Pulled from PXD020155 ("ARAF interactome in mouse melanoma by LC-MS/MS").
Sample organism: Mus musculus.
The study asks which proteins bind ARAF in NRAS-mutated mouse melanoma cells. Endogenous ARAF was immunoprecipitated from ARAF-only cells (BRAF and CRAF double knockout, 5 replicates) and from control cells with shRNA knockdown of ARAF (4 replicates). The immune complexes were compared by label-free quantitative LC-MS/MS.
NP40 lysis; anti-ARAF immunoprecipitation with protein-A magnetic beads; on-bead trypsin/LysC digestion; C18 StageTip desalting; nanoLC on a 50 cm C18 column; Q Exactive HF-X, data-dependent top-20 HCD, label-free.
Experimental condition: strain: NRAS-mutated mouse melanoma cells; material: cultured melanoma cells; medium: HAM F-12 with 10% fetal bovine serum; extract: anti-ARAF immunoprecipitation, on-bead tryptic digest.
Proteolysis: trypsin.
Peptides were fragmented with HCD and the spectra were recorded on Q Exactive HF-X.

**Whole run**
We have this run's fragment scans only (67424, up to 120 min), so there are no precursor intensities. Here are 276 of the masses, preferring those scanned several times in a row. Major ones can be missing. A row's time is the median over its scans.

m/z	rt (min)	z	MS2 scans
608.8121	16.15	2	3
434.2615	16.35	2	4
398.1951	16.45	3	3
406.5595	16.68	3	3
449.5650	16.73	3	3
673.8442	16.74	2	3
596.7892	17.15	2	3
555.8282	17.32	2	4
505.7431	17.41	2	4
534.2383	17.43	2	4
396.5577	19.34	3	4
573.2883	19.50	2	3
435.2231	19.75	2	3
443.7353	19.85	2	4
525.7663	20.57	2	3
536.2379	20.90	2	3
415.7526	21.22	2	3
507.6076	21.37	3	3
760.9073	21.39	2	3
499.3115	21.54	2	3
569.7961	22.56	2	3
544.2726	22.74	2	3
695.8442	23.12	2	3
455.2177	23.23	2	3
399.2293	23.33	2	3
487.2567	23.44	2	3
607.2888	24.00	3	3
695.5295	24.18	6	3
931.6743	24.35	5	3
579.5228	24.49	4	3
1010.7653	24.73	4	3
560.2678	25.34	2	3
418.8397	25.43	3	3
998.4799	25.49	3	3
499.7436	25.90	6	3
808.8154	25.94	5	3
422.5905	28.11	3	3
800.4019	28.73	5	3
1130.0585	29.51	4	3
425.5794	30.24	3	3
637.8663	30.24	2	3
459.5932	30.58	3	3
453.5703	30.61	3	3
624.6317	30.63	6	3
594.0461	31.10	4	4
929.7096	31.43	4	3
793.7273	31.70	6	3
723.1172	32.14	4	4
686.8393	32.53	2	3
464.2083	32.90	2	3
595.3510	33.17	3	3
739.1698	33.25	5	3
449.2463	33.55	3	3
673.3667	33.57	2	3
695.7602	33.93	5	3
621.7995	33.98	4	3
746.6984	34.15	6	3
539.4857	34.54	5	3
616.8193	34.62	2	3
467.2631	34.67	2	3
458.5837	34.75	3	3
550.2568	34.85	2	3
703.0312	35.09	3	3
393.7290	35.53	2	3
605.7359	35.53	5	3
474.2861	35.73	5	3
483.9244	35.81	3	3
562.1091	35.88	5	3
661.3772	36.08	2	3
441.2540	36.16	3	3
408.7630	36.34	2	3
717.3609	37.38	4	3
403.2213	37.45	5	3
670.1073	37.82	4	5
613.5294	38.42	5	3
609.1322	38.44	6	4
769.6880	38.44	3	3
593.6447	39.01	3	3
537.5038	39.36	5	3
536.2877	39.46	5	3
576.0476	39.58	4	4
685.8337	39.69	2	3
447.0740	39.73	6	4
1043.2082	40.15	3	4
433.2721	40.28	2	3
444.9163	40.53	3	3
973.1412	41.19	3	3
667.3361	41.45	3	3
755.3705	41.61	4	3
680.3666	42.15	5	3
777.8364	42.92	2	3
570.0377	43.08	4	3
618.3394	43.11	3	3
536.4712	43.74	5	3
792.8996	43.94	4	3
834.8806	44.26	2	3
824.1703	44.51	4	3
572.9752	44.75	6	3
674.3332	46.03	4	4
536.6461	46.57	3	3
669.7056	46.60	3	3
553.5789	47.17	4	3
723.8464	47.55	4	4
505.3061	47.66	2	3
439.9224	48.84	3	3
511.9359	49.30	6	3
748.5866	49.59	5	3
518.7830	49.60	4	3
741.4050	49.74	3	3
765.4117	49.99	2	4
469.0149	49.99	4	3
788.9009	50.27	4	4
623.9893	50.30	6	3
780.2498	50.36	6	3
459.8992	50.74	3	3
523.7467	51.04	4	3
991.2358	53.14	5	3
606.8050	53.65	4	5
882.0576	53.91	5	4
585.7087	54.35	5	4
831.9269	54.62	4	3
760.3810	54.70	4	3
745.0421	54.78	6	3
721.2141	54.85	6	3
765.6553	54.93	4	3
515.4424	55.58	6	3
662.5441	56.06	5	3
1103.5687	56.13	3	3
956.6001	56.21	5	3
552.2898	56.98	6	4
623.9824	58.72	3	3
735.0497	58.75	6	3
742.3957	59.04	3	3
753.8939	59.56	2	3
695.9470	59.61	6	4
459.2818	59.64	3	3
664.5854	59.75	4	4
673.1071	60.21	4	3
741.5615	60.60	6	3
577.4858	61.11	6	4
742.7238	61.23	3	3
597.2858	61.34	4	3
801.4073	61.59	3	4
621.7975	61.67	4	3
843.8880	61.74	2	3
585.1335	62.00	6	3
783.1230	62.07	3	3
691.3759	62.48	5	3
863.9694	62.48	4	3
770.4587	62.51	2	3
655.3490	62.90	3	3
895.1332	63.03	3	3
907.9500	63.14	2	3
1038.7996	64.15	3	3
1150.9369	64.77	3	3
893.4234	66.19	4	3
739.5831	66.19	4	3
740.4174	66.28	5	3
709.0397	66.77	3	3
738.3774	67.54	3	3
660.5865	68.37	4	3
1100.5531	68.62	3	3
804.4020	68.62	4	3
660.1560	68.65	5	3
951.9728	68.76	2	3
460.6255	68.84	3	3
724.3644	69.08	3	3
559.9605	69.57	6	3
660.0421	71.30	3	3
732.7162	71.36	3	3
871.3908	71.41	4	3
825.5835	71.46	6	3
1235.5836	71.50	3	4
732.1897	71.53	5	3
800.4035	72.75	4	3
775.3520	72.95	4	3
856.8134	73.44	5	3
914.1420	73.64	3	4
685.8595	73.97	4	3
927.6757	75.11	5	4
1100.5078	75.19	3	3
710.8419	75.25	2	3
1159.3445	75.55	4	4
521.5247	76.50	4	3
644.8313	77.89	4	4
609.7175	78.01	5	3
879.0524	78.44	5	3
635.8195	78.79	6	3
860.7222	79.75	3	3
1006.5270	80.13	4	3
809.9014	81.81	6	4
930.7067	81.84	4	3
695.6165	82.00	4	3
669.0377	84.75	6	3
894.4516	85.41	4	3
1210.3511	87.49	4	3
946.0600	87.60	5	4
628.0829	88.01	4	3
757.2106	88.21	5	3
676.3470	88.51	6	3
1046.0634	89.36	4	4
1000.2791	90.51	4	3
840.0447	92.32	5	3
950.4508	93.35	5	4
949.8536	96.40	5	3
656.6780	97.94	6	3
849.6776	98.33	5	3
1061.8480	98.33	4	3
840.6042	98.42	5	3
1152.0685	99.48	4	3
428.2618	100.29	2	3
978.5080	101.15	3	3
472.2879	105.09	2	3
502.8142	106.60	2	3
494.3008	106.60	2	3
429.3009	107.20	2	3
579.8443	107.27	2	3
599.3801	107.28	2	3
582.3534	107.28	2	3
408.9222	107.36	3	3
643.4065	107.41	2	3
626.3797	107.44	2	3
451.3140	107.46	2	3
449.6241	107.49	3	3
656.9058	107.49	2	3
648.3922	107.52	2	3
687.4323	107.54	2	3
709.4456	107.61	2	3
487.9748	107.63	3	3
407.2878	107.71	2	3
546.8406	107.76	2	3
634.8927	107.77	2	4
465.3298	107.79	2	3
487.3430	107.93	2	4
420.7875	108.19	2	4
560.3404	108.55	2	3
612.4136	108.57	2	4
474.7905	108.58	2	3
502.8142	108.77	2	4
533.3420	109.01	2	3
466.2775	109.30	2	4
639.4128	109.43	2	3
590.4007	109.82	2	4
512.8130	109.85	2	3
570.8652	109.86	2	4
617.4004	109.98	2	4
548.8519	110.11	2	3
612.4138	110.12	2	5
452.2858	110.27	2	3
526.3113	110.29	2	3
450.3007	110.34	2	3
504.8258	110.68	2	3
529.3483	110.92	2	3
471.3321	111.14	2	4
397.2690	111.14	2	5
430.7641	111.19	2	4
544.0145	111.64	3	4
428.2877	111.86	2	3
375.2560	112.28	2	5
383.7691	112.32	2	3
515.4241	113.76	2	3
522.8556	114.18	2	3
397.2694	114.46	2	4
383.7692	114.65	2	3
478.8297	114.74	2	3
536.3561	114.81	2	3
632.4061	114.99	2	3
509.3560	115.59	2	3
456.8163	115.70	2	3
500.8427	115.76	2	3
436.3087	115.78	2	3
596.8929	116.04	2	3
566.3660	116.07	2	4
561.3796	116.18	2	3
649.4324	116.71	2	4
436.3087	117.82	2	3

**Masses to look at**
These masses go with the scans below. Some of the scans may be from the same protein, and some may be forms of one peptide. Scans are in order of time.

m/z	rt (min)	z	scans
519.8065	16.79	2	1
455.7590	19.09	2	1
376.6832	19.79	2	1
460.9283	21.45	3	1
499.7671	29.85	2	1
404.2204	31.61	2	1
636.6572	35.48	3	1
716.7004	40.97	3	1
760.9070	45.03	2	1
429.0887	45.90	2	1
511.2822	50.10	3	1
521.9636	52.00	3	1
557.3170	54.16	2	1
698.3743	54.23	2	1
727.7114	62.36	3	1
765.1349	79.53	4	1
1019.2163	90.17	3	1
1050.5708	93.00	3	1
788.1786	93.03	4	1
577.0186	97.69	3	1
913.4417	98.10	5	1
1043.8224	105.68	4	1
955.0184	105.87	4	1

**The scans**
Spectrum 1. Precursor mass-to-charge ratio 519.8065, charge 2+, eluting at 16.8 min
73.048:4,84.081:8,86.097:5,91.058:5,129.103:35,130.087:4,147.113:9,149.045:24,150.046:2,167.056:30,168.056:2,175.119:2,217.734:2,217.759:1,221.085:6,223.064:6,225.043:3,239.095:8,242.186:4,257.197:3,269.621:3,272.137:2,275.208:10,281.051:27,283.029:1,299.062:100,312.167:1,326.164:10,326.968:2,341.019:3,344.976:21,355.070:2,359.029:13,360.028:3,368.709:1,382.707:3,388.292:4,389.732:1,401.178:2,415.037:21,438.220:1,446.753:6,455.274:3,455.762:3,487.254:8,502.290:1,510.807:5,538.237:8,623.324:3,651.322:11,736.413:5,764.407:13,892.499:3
Possible peptides:
- RDEHLLKK [99%]
Ion assignments: 129.103 = y1-H2O+; 764.407 = b6+; 651.322 = b5+; 275.208 = y2+; 326.164 = b5++; 147.113 = y1+; 538.237 = b4+; 84.081 = immonium K-NH3; 446.753 = b7++; 736.413 = a6+; 86.097 = immonium L/I; 130.087 = y1-NH3+; 388.292 = y3+; 892.499 = b7+; 382.707 = b6++; 257.197 = y2-H2O+; 269.621 = b4++; 623.324 = a5+; 401.178 = b3+; 272.137 = b2+

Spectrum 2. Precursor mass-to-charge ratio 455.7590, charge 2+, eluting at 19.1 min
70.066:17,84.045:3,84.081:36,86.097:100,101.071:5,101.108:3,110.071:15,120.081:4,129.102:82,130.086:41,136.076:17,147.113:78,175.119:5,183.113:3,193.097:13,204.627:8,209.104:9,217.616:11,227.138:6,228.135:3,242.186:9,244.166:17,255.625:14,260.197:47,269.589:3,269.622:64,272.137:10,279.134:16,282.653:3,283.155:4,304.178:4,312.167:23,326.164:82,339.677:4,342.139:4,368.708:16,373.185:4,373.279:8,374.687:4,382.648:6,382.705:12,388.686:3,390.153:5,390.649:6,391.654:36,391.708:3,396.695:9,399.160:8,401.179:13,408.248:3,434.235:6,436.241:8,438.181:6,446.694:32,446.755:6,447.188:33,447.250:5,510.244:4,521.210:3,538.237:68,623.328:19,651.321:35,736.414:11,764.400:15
Against scan 1, the neutral mass is about 128.10 Da lighter. Shared peaks include that scan's b3+, b4+, b4++, b5+, b5++, b6+, b6++ and y1+. Moved by the same mass: scan 1's y3+ to 260.197 (y2+ here).
Possible peptides:
- RDEHLLK [98%]
Ion assignments: 86.097 = immonium L/I; 326.164 = b5++; 129.102 = y1-H2O+; 147.113 = y1+; 538.237 = b4+; 269.622 = b4++; 260.197 = y2+; 130.086 = y1-NH3+; 84.081 = immonium K-NH3; 651.321 = b5+; 623.328 = a5+; 764.400 = b6+; 110.071 = immonium H; 401.179 = b3+; 382.705 = b6++; 736.414 = a6+; 272.137 = b2+; 242.186 = y2-H2O+; 373.279 = y3+; 446.755 = precursor-H2O++; 447.250 = precursor-NH3++; 373.185 = a3+; 510.244 = a4+; 101.108 = immonium K; 84.045 = immonium E-H2O; 521.210 = b4-NH3+

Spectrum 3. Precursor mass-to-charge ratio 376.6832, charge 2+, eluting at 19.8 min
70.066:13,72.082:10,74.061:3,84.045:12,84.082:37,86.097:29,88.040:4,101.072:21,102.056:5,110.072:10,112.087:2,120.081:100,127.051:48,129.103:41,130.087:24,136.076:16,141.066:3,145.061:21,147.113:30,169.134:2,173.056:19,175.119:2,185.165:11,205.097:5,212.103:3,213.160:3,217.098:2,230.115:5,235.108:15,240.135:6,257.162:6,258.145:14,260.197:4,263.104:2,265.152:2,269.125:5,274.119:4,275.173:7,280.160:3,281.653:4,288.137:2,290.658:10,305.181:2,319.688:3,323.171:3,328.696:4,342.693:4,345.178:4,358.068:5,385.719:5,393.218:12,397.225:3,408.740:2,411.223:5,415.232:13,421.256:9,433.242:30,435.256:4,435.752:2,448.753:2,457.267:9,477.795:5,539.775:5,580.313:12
Possible peptides:
- GDFGTQK [65%]
- none of these [35%]
Ion assignments: 120.081 = immonium F; 129.103 = y1-H2O+; 84.082 = immonium K-NH3; 433.242 = y4+; 147.113 = y1+; 130.087 = y1-NH3+; 101.072 = immonium Q; 145.061 = a2+; 173.056 = b2+; 235.108 = int DF-CO; 258.145 = y2-NH3+; 415.232 = y4-H2O+; 84.045 = immonium Q-NH3; 580.313 = y5+; 290.658 = y5++; 275.173 = y2+; 257.162 = y2-H2O+; 205.097 = int FG; 230.115 = int TQ; 281.653 = y5-H2O++; 88.040 = immonium D; 74.061 = immonium T; 212.103 = int TQ-H2O; 263.104 = int DF

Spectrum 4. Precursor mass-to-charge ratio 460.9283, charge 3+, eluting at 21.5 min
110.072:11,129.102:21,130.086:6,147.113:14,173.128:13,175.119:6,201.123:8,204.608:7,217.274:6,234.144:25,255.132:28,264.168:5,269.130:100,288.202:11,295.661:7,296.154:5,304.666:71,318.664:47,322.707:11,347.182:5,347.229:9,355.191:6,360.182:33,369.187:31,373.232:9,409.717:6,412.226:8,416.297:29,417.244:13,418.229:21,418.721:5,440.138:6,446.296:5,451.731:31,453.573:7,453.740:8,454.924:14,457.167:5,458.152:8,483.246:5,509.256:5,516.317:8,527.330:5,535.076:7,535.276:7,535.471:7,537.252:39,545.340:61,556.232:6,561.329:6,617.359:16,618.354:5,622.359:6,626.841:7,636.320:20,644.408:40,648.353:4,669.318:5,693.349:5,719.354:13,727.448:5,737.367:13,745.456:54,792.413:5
Possible peptides:
- HRNEVTVELRK [99%]
Ion assignments: 269.130 = b4++; 545.340 = y4+; 745.456 = y6+; 318.664 = b5++; 644.408 = y5+; 537.252 = b4+; 360.182 = b6-H2O++; 369.187 = b6++; 416.297 = y3+; 129.102 = y1-H2O+; 636.320 = b5+; 147.113 = y1+; 454.924 = precursor-H2O+++; 173.128 = int VT-CO; 719.354 = b6-H2O+; 737.367 = b6+; 110.072 = immonium H; 322.707 = y5++; 373.232 = y6++; 201.123 = int VT; 204.608 = b3++; 130.086 = y1-NH3+; 409.717 = b7-H2O++; 622.359 = y10++; 418.721 = b7++; 483.246 = b8++; 727.448 = y6-H2O+; 264.168 = y4-H2O++; 527.330 = y4-H2O+; 509.256 = a4+
Probable second peptide in the scan: QGSSDVISK, 2+, precursor 460.74. Ions: 234.144 = y2+; 347.229 = y3+; 446.296 = y4+; 648.353 = y6+; 792.413 = y8+

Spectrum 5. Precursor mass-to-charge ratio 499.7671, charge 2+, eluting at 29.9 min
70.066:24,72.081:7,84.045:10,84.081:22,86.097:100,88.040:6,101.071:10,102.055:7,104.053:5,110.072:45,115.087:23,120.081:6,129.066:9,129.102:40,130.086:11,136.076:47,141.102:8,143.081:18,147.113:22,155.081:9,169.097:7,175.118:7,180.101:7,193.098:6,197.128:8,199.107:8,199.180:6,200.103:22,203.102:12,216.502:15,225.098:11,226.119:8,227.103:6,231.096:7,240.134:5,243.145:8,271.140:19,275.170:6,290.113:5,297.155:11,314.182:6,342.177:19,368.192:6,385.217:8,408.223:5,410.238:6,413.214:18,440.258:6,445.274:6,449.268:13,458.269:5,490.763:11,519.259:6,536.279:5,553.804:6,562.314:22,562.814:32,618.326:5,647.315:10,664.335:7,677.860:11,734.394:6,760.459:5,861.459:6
Possible peptides:
- HSLTDGLGAK [98%]
Ion assignments: 86.097 = immonium L/I; 110.072 = immonium H; 129.102 = y1-H2O+; 147.113 = y1+; 84.081 = immonium K-NH3; 130.086 = y1-NH3+; 490.763 = precursor-H2O++; 225.098 = b2+; 445.274 = y5+; 275.170 = y3+; 861.459 = y9+; 88.040 = immonium D
Probable second peptide in the scan: AAGAAAIITEPEHTKERVK, 4+, precursor 498.78. Ions: 143.081 = b2+; 200.103 = b3+; 271.140 = b4+; 342.177 = b5+; 413.214 = b6+

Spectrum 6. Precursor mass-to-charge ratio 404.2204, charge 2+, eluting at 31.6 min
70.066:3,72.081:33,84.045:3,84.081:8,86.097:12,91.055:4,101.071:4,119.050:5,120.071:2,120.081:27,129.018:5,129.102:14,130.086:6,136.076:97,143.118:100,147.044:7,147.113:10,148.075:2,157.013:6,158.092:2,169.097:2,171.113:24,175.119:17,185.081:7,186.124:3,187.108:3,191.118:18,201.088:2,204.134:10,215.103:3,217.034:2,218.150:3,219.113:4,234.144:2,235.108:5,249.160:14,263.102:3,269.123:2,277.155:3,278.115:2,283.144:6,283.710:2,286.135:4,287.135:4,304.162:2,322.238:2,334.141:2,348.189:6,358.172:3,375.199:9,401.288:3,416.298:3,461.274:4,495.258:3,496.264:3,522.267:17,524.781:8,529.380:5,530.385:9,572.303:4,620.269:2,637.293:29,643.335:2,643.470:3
Possible peptides:
- AFQIGGSK [98%]
Ion assignments: 120.081 = immonium F; 191.118 = a2+; 129.102 = y1-H2O+; 86.097 = immonium L/I; 147.113 = y1+; 84.081 = immonium K-NH3; 348.189 = y4+; 130.086 = y1-NH3+; 219.113 = b2+; 572.303 = y6-NH3+; 461.274 = y5+; 101.071 = immonium Q; 84.045 = immonium Q-NH3; 234.144 = y2+

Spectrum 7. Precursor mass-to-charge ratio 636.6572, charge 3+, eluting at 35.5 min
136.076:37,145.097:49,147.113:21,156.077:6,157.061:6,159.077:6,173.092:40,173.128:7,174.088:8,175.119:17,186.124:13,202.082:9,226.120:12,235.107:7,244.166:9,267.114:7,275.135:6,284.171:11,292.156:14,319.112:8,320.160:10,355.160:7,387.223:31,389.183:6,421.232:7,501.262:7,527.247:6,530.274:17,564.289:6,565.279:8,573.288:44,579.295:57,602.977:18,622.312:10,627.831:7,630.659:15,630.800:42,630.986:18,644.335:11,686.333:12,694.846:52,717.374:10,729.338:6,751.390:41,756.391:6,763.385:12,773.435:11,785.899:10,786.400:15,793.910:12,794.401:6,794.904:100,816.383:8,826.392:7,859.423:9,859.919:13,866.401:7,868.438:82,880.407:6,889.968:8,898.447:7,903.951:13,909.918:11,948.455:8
Possible peptides:
- TAFSLKDEQDQNSLRR [99%]
Ion assignments: 794.904 = y13++; 868.438 = y14++; 579.295 = y14+++; 694.846 = y11++; 145.097 = a2+; 573.288 = y9++; 630.800 = y10++; 751.390 = y12++; 173.092 = b2+; 387.223 = y6++; 602.977 = y15+++; 630.986 = precursor-NH3+++; 530.274 = y13+++; 175.119 = y1+; 786.400 = y13-NH3++; 630.659 = precursor-H2O+++; 859.919 = y14-NH3++; 903.951 = y15++; 686.333 = y11-NH3++; 773.435 = y6+; 320.160 = b3+; 785.899 = y13-H2O++; 202.082 = int NS; 174.088 = int NS-CO; 235.107 = int FS; 389.183 = b4-H2O+

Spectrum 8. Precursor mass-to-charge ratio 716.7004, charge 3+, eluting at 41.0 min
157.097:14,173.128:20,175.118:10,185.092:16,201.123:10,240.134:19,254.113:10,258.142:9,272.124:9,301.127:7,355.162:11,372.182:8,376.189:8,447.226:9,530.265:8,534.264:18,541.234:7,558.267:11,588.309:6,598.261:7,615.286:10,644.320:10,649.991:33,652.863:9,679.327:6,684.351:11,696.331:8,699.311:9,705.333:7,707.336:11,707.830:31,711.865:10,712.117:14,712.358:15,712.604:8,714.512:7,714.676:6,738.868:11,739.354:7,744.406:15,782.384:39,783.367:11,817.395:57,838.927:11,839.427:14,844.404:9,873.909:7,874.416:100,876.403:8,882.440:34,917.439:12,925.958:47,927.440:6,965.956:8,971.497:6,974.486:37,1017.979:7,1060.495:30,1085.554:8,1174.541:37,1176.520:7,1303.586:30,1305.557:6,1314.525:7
Possible peptides:
- ISPSSLSNNYNNINNRNVK [90%]
Ion assignments: 925.958 = y16++; 782.384 = y13++; 974.486 = y17++; 882.440 = y15++; 649.991 = y17+++; 173.128 = a2+; 744.406 = y6+; 839.427 = y14++ isotope; 917.439 = y16-NH3++; 838.927 = y14++; 738.868 = y12++; 254.113 = int SPS-H2O; 201.123 = b2+; 272.124 = int SPS
Probable second peptide in the scan: KENWGPWSAGGSR, 2+, precursor 716.34. Ions: 175.118 = y1+; 258.142 = b2+; 534.264 = y6+; 558.267 = b4+; 615.286 = b5+; 817.395 = y8+; 874.416 = y9+; 1060.495 = y10+; 1174.541 = y11+; 1303.586 = y12+

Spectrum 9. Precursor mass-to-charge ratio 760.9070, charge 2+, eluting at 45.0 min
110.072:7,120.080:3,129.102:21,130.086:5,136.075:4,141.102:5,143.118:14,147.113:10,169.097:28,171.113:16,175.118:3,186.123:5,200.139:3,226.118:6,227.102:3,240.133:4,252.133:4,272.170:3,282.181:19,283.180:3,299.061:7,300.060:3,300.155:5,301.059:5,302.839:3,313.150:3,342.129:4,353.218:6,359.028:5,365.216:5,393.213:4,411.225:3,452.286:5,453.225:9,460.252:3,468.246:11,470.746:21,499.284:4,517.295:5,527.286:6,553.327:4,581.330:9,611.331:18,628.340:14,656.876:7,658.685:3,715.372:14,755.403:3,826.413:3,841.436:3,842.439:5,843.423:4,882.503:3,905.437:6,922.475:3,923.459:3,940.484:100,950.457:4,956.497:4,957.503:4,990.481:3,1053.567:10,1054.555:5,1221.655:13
Possible peptides:
- AVEPALPQSPAGGAGAK [99%]
Ion assignments: 940.484 = y11+; 169.097 = int PA; 129.102 = y1-H2O+; 470.746 = y11++; 282.181 = int PAL; 611.331 = y14++; 171.113 = b2+; 143.118 = a2+; 628.340 = y8+; 715.372 = y9+; 1221.655 = y14+; 468.246 = b5+; 147.113 = y1+; 1053.567 = y12+; 581.330 = b6+; 226.118 = int PQ; 527.286 = y12++; 130.086 = y1-NH3+; 300.155 = b3+; 141.102 = int PA-CO; 843.423 = y10+; 313.150 = int PQS; 826.413 = y10-NH3+; 411.225 = int EPAL; 922.475 = y11-H2O+; 460.252 = y6+; 923.459 = y11-NH3+; 227.102 = int EP; 200.139 = y2-H2O+

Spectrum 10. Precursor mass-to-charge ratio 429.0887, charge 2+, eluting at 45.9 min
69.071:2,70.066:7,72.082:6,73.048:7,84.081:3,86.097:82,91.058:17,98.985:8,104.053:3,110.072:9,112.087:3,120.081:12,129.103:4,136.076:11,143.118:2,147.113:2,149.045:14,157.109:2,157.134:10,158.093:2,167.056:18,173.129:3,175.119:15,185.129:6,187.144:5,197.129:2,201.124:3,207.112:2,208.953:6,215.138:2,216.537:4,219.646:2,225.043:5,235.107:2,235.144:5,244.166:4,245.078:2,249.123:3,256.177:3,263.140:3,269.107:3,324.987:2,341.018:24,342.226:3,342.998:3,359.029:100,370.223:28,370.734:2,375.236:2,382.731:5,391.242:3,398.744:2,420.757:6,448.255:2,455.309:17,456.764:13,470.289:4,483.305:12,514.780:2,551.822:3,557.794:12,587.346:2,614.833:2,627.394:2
Possible peptides: not identified

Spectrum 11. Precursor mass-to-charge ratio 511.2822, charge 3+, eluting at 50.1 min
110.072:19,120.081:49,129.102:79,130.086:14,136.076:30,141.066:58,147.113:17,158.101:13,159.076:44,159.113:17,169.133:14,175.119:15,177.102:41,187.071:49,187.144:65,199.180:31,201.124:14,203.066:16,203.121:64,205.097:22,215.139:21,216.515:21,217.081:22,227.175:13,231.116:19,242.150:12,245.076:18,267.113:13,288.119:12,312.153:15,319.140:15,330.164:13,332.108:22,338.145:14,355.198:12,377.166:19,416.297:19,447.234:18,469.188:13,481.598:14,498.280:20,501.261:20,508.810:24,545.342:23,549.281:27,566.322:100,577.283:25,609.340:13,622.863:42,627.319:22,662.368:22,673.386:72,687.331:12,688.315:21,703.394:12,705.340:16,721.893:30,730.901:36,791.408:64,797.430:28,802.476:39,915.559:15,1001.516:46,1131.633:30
Possible peptides:
- ADTIDTIEKEIRK [99%]
Ion assignments: 566.322 = y9++; 129.102 = y1-H2O+; 673.386 = y11++; 187.071 = b2+; 159.076 = a2+; 622.863 = y10++; 802.476 = y6+; 730.901 = y12++; 721.893 = y12-H2O++; 1131.633 = y9+; 508.810 = y8++; 545.342 = y4+; 416.297 = y3+; 147.113 = y1+; 312.153 = int DTI-H2O; 915.559 = y7+; 130.086 = y1-NH3+; 330.164 = int DTI; 288.119 = b3+
Probable second peptide in the scan: VSDEVGFGLEHVSR, 3+, precursor 510.92. Ions: 175.119 = y1+; 498.280 = y4+; 627.319 = y5+; 797.430 = y7+; 1001.516 = y9+

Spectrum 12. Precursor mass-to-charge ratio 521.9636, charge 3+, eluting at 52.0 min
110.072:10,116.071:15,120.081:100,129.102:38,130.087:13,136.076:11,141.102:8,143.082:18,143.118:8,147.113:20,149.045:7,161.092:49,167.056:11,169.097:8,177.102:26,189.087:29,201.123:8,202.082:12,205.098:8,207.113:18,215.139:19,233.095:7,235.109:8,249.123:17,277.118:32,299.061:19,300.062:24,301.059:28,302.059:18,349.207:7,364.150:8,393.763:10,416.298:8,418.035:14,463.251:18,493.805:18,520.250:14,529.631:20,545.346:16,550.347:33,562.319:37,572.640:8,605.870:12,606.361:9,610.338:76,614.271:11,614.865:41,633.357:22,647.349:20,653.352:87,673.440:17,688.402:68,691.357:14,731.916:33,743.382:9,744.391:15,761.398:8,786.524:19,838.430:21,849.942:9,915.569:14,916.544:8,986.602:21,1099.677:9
Possible peptides:
- TSFEIAELKERLK [99%]
Ion assignments: 120.081 = immonium F; 688.402 = y11++; 161.092 = a2+; 614.865 = y10++; 129.102 = y1-H2O+; 731.916 = y12++; 550.347 = y9++; 277.118 = int FE; 189.087 = b2+; 986.602 = y8+; 147.113 = y1+; 786.524 = y6+; 207.113 = int SF-CO; 493.805 = y8++; 673.440 = y5+; 249.123 = int FE-CO; 545.346 = y4+; 915.569 = y7+; 130.087 = y1-NH3+; 605.870 = y10-H2O++; 393.763 = y6++; 606.361 = y10-NH3++; 1099.677 = y9+; 235.109 = int SF; 364.150 = int SFE; 416.298 = y3+

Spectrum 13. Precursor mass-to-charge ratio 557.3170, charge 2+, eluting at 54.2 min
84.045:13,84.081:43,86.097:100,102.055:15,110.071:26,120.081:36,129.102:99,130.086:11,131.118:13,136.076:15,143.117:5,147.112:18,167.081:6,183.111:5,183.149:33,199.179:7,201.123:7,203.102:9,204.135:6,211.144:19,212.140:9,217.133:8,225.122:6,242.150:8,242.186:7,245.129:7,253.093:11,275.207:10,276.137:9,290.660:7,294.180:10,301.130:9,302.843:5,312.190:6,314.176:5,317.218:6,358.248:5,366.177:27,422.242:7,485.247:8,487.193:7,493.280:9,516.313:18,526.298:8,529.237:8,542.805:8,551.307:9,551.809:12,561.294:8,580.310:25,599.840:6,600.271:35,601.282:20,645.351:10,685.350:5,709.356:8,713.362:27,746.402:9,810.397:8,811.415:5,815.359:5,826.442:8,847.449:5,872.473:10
Possible peptides:
- LQNLNDVLGK [99%]
Ion assignments: 86.097 = immonium L/I; 129.102 = y1-H2O+; 84.081 = immonium K-NH3; 147.112 = y1+; 84.045 = immonium Q-NH3; 130.086 = y1-NH3+; 645.351 = y6+; 872.473 = y8+; 242.150 = b2+; 225.122 = b2-NH3+; 317.218 = y3+; 204.135 = y2+; 314.176 = y6-H2O++

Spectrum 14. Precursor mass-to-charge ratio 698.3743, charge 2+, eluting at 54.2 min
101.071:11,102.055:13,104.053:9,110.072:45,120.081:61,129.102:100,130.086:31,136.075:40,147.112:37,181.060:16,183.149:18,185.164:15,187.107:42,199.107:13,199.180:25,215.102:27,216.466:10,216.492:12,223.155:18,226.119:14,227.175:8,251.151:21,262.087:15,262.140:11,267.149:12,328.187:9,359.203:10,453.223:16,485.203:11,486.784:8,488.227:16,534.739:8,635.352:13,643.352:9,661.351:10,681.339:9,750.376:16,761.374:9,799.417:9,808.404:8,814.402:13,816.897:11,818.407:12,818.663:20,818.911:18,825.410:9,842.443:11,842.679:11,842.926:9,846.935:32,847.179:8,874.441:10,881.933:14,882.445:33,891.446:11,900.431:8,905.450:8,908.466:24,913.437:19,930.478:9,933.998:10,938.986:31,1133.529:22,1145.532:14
Possible peptides:
- FFETRVAGPPFK [90%]
Ion assignments: 129.102 = y1-H2O+; 120.081 = immonium F; 147.112 = y1+; 130.086 = y1-NH3+; 908.466 = b8+; 102.055 = immonium E; 267.149 = a2+; 891.446 = b8-NH3+; 681.339 = b5+; 486.784 = y9++

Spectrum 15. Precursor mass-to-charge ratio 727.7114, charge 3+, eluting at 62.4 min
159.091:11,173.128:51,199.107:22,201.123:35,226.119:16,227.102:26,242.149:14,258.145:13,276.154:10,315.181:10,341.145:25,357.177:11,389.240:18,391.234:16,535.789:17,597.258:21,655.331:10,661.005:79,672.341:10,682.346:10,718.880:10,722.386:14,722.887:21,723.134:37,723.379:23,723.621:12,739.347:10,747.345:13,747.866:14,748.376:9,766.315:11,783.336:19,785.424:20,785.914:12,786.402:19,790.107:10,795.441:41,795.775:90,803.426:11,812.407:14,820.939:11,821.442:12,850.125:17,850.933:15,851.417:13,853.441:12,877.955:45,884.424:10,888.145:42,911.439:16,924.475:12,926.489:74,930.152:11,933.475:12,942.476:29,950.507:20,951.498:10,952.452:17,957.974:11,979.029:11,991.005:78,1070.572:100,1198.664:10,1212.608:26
Possible peptides:
- VTPENAGQWKPDELQVLEK [99%]
Ion assignments: 1070.572 = y9+; 661.005 = y17+++; 991.005 = y17++; 173.128 = a2+; 877.955 = y15++; 201.123 = b2+; 942.476 = y16++; 341.145 = int PEN; 597.258 = int PENAGQ; 389.240 = y3+; 535.789 = y9++; 258.145 = y2-H2O+; 821.442 = y14++ isotope; 933.475 = y16-H2O++; 159.091 = immonium W; 820.939 = y14++; 1198.664 = y10+; 276.154 = y2+

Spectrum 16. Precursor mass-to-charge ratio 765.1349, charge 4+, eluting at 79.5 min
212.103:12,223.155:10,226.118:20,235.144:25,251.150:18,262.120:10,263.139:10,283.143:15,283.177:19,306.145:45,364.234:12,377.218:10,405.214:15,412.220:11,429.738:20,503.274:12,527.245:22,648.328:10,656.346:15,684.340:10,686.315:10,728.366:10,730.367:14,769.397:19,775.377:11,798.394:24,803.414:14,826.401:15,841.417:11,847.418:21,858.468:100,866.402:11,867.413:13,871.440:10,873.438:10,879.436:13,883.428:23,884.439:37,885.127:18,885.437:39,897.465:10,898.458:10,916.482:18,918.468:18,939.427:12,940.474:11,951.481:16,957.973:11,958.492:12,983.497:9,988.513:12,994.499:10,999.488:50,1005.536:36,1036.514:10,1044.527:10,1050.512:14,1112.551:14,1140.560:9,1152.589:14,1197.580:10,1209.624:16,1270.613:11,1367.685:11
Possible peptides:
- AAYVLFYQRQDTFSGTGFFPLDRETK [90%]
Ion assignments: 858.468 = y7+; 306.145 = b3+; 1005.536 = y8+; 798.394 = y20+++; 847.418 = y21+++; 429.738 = y7++; 1209.624 = y10+; 405.214 = b4+; 1152.589 = y9+; 503.274 = y8++; 988.513 = y8-NH3+; 1270.613 = y21++; 1367.685 = y12+; 377.218 = a4+; 648.328 = y5+; 684.340 = y12++; 1140.560 = b20-NH3++

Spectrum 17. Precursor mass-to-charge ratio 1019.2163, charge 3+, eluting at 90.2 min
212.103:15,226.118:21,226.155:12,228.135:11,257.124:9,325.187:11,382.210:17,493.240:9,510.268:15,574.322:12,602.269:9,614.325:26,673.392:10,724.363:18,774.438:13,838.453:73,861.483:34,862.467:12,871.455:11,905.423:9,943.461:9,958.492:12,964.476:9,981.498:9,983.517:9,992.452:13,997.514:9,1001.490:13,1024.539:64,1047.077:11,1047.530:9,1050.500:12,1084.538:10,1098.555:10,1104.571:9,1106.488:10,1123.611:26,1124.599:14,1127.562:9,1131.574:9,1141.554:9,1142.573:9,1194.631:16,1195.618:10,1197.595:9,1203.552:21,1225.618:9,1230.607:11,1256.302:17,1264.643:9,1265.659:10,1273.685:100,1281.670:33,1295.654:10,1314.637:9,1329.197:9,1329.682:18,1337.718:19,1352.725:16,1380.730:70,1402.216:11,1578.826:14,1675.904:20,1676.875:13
Possible peptides:
- GPVQQPLEDRLFPPTVSAVYSTVTQVAR [99%]
Ion assignments: 1273.685 = y23++; 838.453 = b15++; 1380.730 = b12+; 1024.539 = y9+; 861.483 = y8+; 1281.670 = y12+; 1123.611 = y10+; 226.118 = int QP; 1675.904 = b15+; 1337.718 = y24++; 382.210 = b4+; 1194.631 = y11+; 1352.725 = a12+; 510.268 = b5+; 1578.826 = y15+; 774.438 = y7+; 226.155 = a3+; 958.492 = b18-NH3++; 574.322 = y5+; 228.135 = int VQ; 325.187 = int PVQ; 673.392 = y6+; 493.240 = b5-NH3+; 964.476 = b9+; 257.124 = int QQ; 1329.197 = y24-NH3++; 1264.643 = y12-NH3+

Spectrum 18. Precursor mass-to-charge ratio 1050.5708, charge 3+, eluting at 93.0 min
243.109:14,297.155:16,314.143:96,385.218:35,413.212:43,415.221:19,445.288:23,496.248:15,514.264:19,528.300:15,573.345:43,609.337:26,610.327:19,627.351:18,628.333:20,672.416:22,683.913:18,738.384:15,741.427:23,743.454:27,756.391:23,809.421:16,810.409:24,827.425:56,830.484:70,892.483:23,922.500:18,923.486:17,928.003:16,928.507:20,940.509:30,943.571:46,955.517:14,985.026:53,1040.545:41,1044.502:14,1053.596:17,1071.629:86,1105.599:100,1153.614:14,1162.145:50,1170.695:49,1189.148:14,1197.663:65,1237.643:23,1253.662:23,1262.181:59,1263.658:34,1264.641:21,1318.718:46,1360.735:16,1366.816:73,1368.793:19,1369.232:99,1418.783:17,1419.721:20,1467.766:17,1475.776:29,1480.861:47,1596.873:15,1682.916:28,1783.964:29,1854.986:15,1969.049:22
Possible peptides:
- AQNVTLEAILQNATSDNPVVQLSAVQAARK [99%]
Ion assignments: 1105.599 = y21++; 1369.232 = y26++; 314.143 = b3+; 1071.629 = y10+; 1366.816 = y13+; 830.484 = y8+; 1197.663 = y23++; 1262.181 = y24++; 827.425 = b8+; 985.026 = y19++; 1162.145 = y22++; 1170.695 = y11+; 1480.861 = y14+; 1318.718 = y25++; 943.571 = y9+; 413.212 = b4+; 573.345 = y5+; 1040.545 = y20-NH3++; 385.218 = a4+; 940.509 = b9+; 1783.964 = y17+; 1682.916 = y16+; 743.454 = y7+; 609.337 = b6-H2O+; 810.409 = b8-NH3+; 1253.662 = y24-NH3++; 445.288 = y4+; 756.391 = b7+; 892.483 = y17++; 672.416 = y6+; 1969.049 = y19+; 928.507 = y18++ isotope; 514.264 = b5+; 610.327 = b6-NH3+; 415.221 = int TLEA; 627.351 = b6+; 683.913 = y13++; 922.500 = b9-H2O+; 923.486 = b9-NH3+; 1467.766 = b14+; 1418.783 = y27++; 1053.596 = b10+; 1360.735 = y26-NH3++; 809.421 = b8-H2O+; 928.003 = y18++; 1854.986 = y18+; 496.248 = b5-H2O+; 738.384 = b7-H2O+; 1153.614 = y22-NH3++; 243.109 = int QN; 1189.148 = y23-NH3++

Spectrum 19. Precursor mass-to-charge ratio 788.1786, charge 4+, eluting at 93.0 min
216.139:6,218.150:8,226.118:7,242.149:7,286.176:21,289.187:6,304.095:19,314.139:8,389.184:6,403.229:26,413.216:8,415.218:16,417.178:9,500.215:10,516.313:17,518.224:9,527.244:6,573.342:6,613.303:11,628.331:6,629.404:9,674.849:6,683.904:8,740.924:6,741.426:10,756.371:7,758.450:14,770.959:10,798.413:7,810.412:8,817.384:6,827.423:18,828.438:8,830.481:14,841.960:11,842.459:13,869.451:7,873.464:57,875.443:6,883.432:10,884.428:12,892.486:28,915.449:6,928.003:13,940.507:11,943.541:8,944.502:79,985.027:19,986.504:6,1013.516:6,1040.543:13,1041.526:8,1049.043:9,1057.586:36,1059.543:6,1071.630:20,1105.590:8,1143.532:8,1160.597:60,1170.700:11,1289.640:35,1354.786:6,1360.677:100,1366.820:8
Same neutral mass as scan 18, at another charge and at about the same time. Recurring here: scan 18's y10+, y11+, y13+, y13++, y17++, y18++, y19++ and y21++.
Possible peptides:
- AQNVTLEAILQNATSDNPVVQLSAVQAARK [90%]
Ion assignments: 892.486 = y17++; 1071.630 = y10+; 985.027 = y19++; 827.423 = b8+; 830.481 = y8+; 1040.543 = y20-NH3++; 928.003 = y18++; 842.459 = y16++ isotope; 1170.700 = y11+; 841.960 = y16++; 940.507 = b9+; 741.426 = y14++ isotope; 1049.043 = y20++; 683.904 = y13++; 810.412 = b8-NH3+; 1366.820 = y13+; 1105.590 = y21++; 413.216 = b4+; 740.924 = y14++; 573.342 = y5+
Probable second peptide in the scan: TIAECLADELINAAK, 2+, precursor 787.91. Ions: 218.150 = y2+; 286.176 = b3+; 289.187 = y3+; 403.229 = y4+; 415.218 = b4+; 516.313 = y5+; 518.224 = b5+; 873.464 = y8+; 944.502 = y9+; 1057.586 = y10+; 1160.597 = y11+; 1289.640 = y12+; 1360.677 = y13+

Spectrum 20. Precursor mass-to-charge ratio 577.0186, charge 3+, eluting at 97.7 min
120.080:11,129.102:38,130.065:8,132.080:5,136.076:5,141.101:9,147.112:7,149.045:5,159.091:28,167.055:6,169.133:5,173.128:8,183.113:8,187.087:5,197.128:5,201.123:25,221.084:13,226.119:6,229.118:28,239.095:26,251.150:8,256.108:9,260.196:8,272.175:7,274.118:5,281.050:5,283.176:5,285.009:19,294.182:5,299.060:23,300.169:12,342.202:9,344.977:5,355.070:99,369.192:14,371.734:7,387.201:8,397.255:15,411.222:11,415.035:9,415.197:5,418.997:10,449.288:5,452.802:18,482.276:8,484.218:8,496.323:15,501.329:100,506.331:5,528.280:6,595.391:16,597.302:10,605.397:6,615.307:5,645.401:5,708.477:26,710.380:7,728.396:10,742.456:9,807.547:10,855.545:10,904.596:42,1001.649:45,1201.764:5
Possible peptides:
- LDLWSLPPVLVVHLK [99%]
Ion assignments: 501.329 = y9++; 1001.649 = y9+; 904.596 = y8+; 129.102 = y1-H2O+; 229.118 = b2+; 159.091 = immonium W; 708.477 = y6+; 201.123 = a2+; 452.802 = y8++; 595.391 = y5+; 496.323 = y4+; 397.255 = y3+; 369.192 = int LWS-H2O; 300.169 = int LW; 807.547 = y7+; 728.396 = b6+; 597.302 = b5-H2O+; 342.202 = b3+; 742.456 = y13-NH3++; 256.108 = int WS-H2O; 251.150 = int HL; 387.201 = int LWS; 260.196 = y2+; 272.175 = int LW-CO; 147.112 = y1+; 710.380 = b6-H2O+; 605.397 = int PPVLVV; 528.280 = b4+; 615.307 = b5+; 415.197 = int DLW; 274.118 = int WS; 294.182 = int PPV; 1201.764 = y11+; 506.331 = int PPVLV; 449.288 = int LVVH; 169.133 = int PV-CO; 197.128 = int PV

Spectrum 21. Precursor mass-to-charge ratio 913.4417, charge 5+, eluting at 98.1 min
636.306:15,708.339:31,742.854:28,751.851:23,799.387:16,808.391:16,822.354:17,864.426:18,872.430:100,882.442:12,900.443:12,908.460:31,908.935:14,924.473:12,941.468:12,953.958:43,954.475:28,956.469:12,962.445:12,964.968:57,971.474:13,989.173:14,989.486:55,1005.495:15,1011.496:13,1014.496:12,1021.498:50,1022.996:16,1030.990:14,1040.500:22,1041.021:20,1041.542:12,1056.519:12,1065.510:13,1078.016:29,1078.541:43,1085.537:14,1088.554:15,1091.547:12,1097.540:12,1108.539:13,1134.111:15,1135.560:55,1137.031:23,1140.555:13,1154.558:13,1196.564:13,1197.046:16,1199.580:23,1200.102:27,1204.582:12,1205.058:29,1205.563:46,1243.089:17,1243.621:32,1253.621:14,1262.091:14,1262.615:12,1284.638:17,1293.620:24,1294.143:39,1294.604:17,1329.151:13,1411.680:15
Possible peptides:
- SDRYYHGPTPIQSLQYATSQDIINSFQSIRQEMEAYTPK [90%]
Ion assignments: 872.430 = b15++; 964.968 = y16++; 989.486 = b17++; 1135.560 = y19++; 1021.498 = y17++; 1205.563 = b21++ isotope; 953.958 = b16++; 708.339 = b12++; 1205.058 = b21++; 742.854 = b13-H2O++; 1293.620 = y22++; 751.851 = b13++; 1199.580 = y20++; 864.426 = y14++; 1243.089 = y21++; 1284.638 = y22-H2O++; 822.354 = b6+; 808.391 = b14++; 799.387 = b14-H2O++; 636.306 = b16+++; 1030.990 = b18-H2O++; 1329.151 = y23++; 1196.564 = b21-NH3++

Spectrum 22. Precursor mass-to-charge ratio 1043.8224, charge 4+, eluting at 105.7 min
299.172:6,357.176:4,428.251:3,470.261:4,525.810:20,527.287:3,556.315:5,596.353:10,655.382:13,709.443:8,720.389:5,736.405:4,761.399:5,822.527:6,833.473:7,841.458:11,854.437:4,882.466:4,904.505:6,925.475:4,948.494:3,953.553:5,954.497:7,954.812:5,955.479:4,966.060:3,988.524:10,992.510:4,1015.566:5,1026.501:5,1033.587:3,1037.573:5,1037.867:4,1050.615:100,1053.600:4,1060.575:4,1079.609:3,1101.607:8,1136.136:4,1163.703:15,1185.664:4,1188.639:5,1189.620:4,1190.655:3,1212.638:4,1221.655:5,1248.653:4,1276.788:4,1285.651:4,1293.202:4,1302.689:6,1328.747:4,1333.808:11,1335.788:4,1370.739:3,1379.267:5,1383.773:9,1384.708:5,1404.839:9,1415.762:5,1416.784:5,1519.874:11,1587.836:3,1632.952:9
Possible peptides:
- INKEAVWFLSNITAGNQQQVQAVIDAGLIPMIIHQLAK [99%]
Ion assignments: 1050.615 = y9+; 525.810 = y9++; 1163.703 = y10+; 655.382 = b6+; 1333.808 = y12+; 841.458 = b7+; 1519.874 = y14+; 988.524 = b8+; 596.353 = y5+; 1632.952 = y15+; 1404.839 = y13+; 1101.607 = b9+; 709.443 = y6+; 299.172 = int VQA; 822.527 = y7+; 1302.689 = b11+; 556.315 = b5+; 953.553 = y8+; 1415.762 = b12+; 1188.639 = b10+; 1384.708 = b25++; 720.389 = int PMIIHQ; 1379.267 = y26++; 1293.202 = y24++; 357.176 = int IDAG; 1276.788 = y11+; 1212.638 = b22-NH3++; 1328.747 = y25++; 1285.651 = b11-NH3+; 1033.587 = y9-NH3+; 966.060 = y18++; 428.251 = int KEAV; 1079.609 = y20++; 1587.836 = b14+; 1370.739 = y26-NH3++

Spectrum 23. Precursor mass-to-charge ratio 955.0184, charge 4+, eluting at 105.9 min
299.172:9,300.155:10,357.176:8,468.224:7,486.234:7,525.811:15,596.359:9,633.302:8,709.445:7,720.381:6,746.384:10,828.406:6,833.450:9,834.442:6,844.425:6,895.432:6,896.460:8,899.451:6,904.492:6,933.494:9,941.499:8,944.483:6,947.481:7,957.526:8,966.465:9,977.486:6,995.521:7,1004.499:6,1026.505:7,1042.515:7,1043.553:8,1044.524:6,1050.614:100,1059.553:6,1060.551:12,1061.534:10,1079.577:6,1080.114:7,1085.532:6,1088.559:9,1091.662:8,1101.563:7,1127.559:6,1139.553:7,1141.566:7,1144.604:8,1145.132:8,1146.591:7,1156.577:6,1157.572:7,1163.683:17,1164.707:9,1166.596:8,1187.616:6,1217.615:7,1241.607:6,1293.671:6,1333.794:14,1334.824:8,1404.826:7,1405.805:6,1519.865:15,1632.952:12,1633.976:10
Relative to scan 22, this peptide measures about 355.22 Da lighter. Recurring here: scan 22's y6+, y9+, y9++, y10+, y12+, y13+, y14+ and y15+. Shifted by that mass: that scan's b7+ to 486.234 (b4+ here), b8+ to 633.302 (b5+ here), b9+ to 746.384 (b6+ here), b11+ to 947.481 (b8+ here), b12+ to 1060.551 (b9+ here).
Possible peptides:
- EAVWFLSNITAGNQQQVQAVIDAGLIPMIIHQLAK [90%]
Ion assignments: 1050.614 = y9+; 1163.683 = y10+; 525.811 = y9++; 1519.865 = y14+; 1333.794 = y12+; 1632.952 = y15+; 1060.551 = b9+; 746.384 = b6+; 300.155 = b3+; 299.172 = int VQA; 596.359 = y5+; 357.176 = int IDAG; 633.302 = b5+; 957.526 = y27+++; 709.445 = y6+; 947.481 = b8+; 468.224 = b4-H2O+; 1404.826 = y13+; 486.234 = b4+; 720.381 = int PMIIHQ

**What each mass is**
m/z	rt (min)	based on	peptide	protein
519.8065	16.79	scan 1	RDEHLLKK	Kpna3
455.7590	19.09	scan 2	RDEHLLK	Kpna3 (or a close relative)
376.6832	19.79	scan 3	GDFGTQK (uncertain)	Kpna3 (or a close relative), if the peptide is right
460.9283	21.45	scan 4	HRNEVTVELRK	Kpna3
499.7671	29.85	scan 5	HSLTDGLGAK	Fat1
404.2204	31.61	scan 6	AFQIGGSK	Atad5
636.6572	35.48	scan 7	TAFSLKDEQDQNSLRR	Atad5
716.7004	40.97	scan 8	ISPSSLSNNYNNINNRNVK	Usp15
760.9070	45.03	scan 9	AVEPALPQSPAGGAGAK	Slx9
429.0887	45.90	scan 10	not assigned	-
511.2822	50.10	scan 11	ADTIDTIEKEIRK	Usp15
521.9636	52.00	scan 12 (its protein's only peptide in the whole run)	TSFEIAELKERLK	Yeats4 (rests on one peptide)
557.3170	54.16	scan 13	LQNLNDVLGK	Atad5
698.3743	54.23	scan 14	FFETRVAGPPFK	Med14
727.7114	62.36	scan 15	VTPENAGQWKPDELQVLEK	Med14
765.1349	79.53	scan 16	AAYVLFYQRQDTFSGTGFFPLDRETK	Usp15
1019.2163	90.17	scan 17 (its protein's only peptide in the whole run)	GPVQQPLEDRLFPPTVSAVYSTVTQVAR	Eif4g3 (rests on one peptide)
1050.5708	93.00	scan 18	AQNVTLEAILQNATSDNPVVQLSAVQAARK	Kpna3
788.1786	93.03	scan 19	AQNVTLEAILQNATSDNPVVQLSAVQAARK	Kpna3
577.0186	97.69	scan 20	LDLWSLPPVLVVHLK	Usp15
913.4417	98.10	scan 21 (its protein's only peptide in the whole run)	SDRYYHGPTPIQSLQYATSQDIINSFQSIRQEMEAYTPK	Gtf2h1 (rests on one peptide)
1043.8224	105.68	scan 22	INKEAVWFLSNITAGNQQQVQAVIDAGLIPMIIHQLAK	Kpna3
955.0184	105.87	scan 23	EAVWFLSNITAGNQQQVQAVIDAGLIPMIIHQLAK	Kpna3

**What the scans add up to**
- Scans 1, 2, 4, 18, 19, 22 and 23: 6 peptides of Importin subunit alpha-4 (Kpna3, O35344). These scans cover residues 28-38, 41-48, 68-97 and 342-379 of its 521 residues. 1 of the peptides could also come from a close relative. Scan 3 may belong here too.
- Scans 6, 7 and 13: 3 peptides of ATPase family AAA domain-containing protein 5 (Atad5, Q4QY64). These scans cover residues 497-512, 697-704 and 754-763 of its 1826 residues.
- Scans 8, 11, 16 and 20: 4 peptides of Ubiquitin carboxyl-terminal hydrolase 15 (Usp15, Q8R5H1). These scans cover residues 155-167, 241-259, 822-836 and 924-949 of its 981 residues.
- Scans 14 and 15: 2 peptides of Mediator of RNA polymerase II transcription subunit 14 (Med14, A2ABV5). These scans cover residues 1270-1300 of its 1459 residues.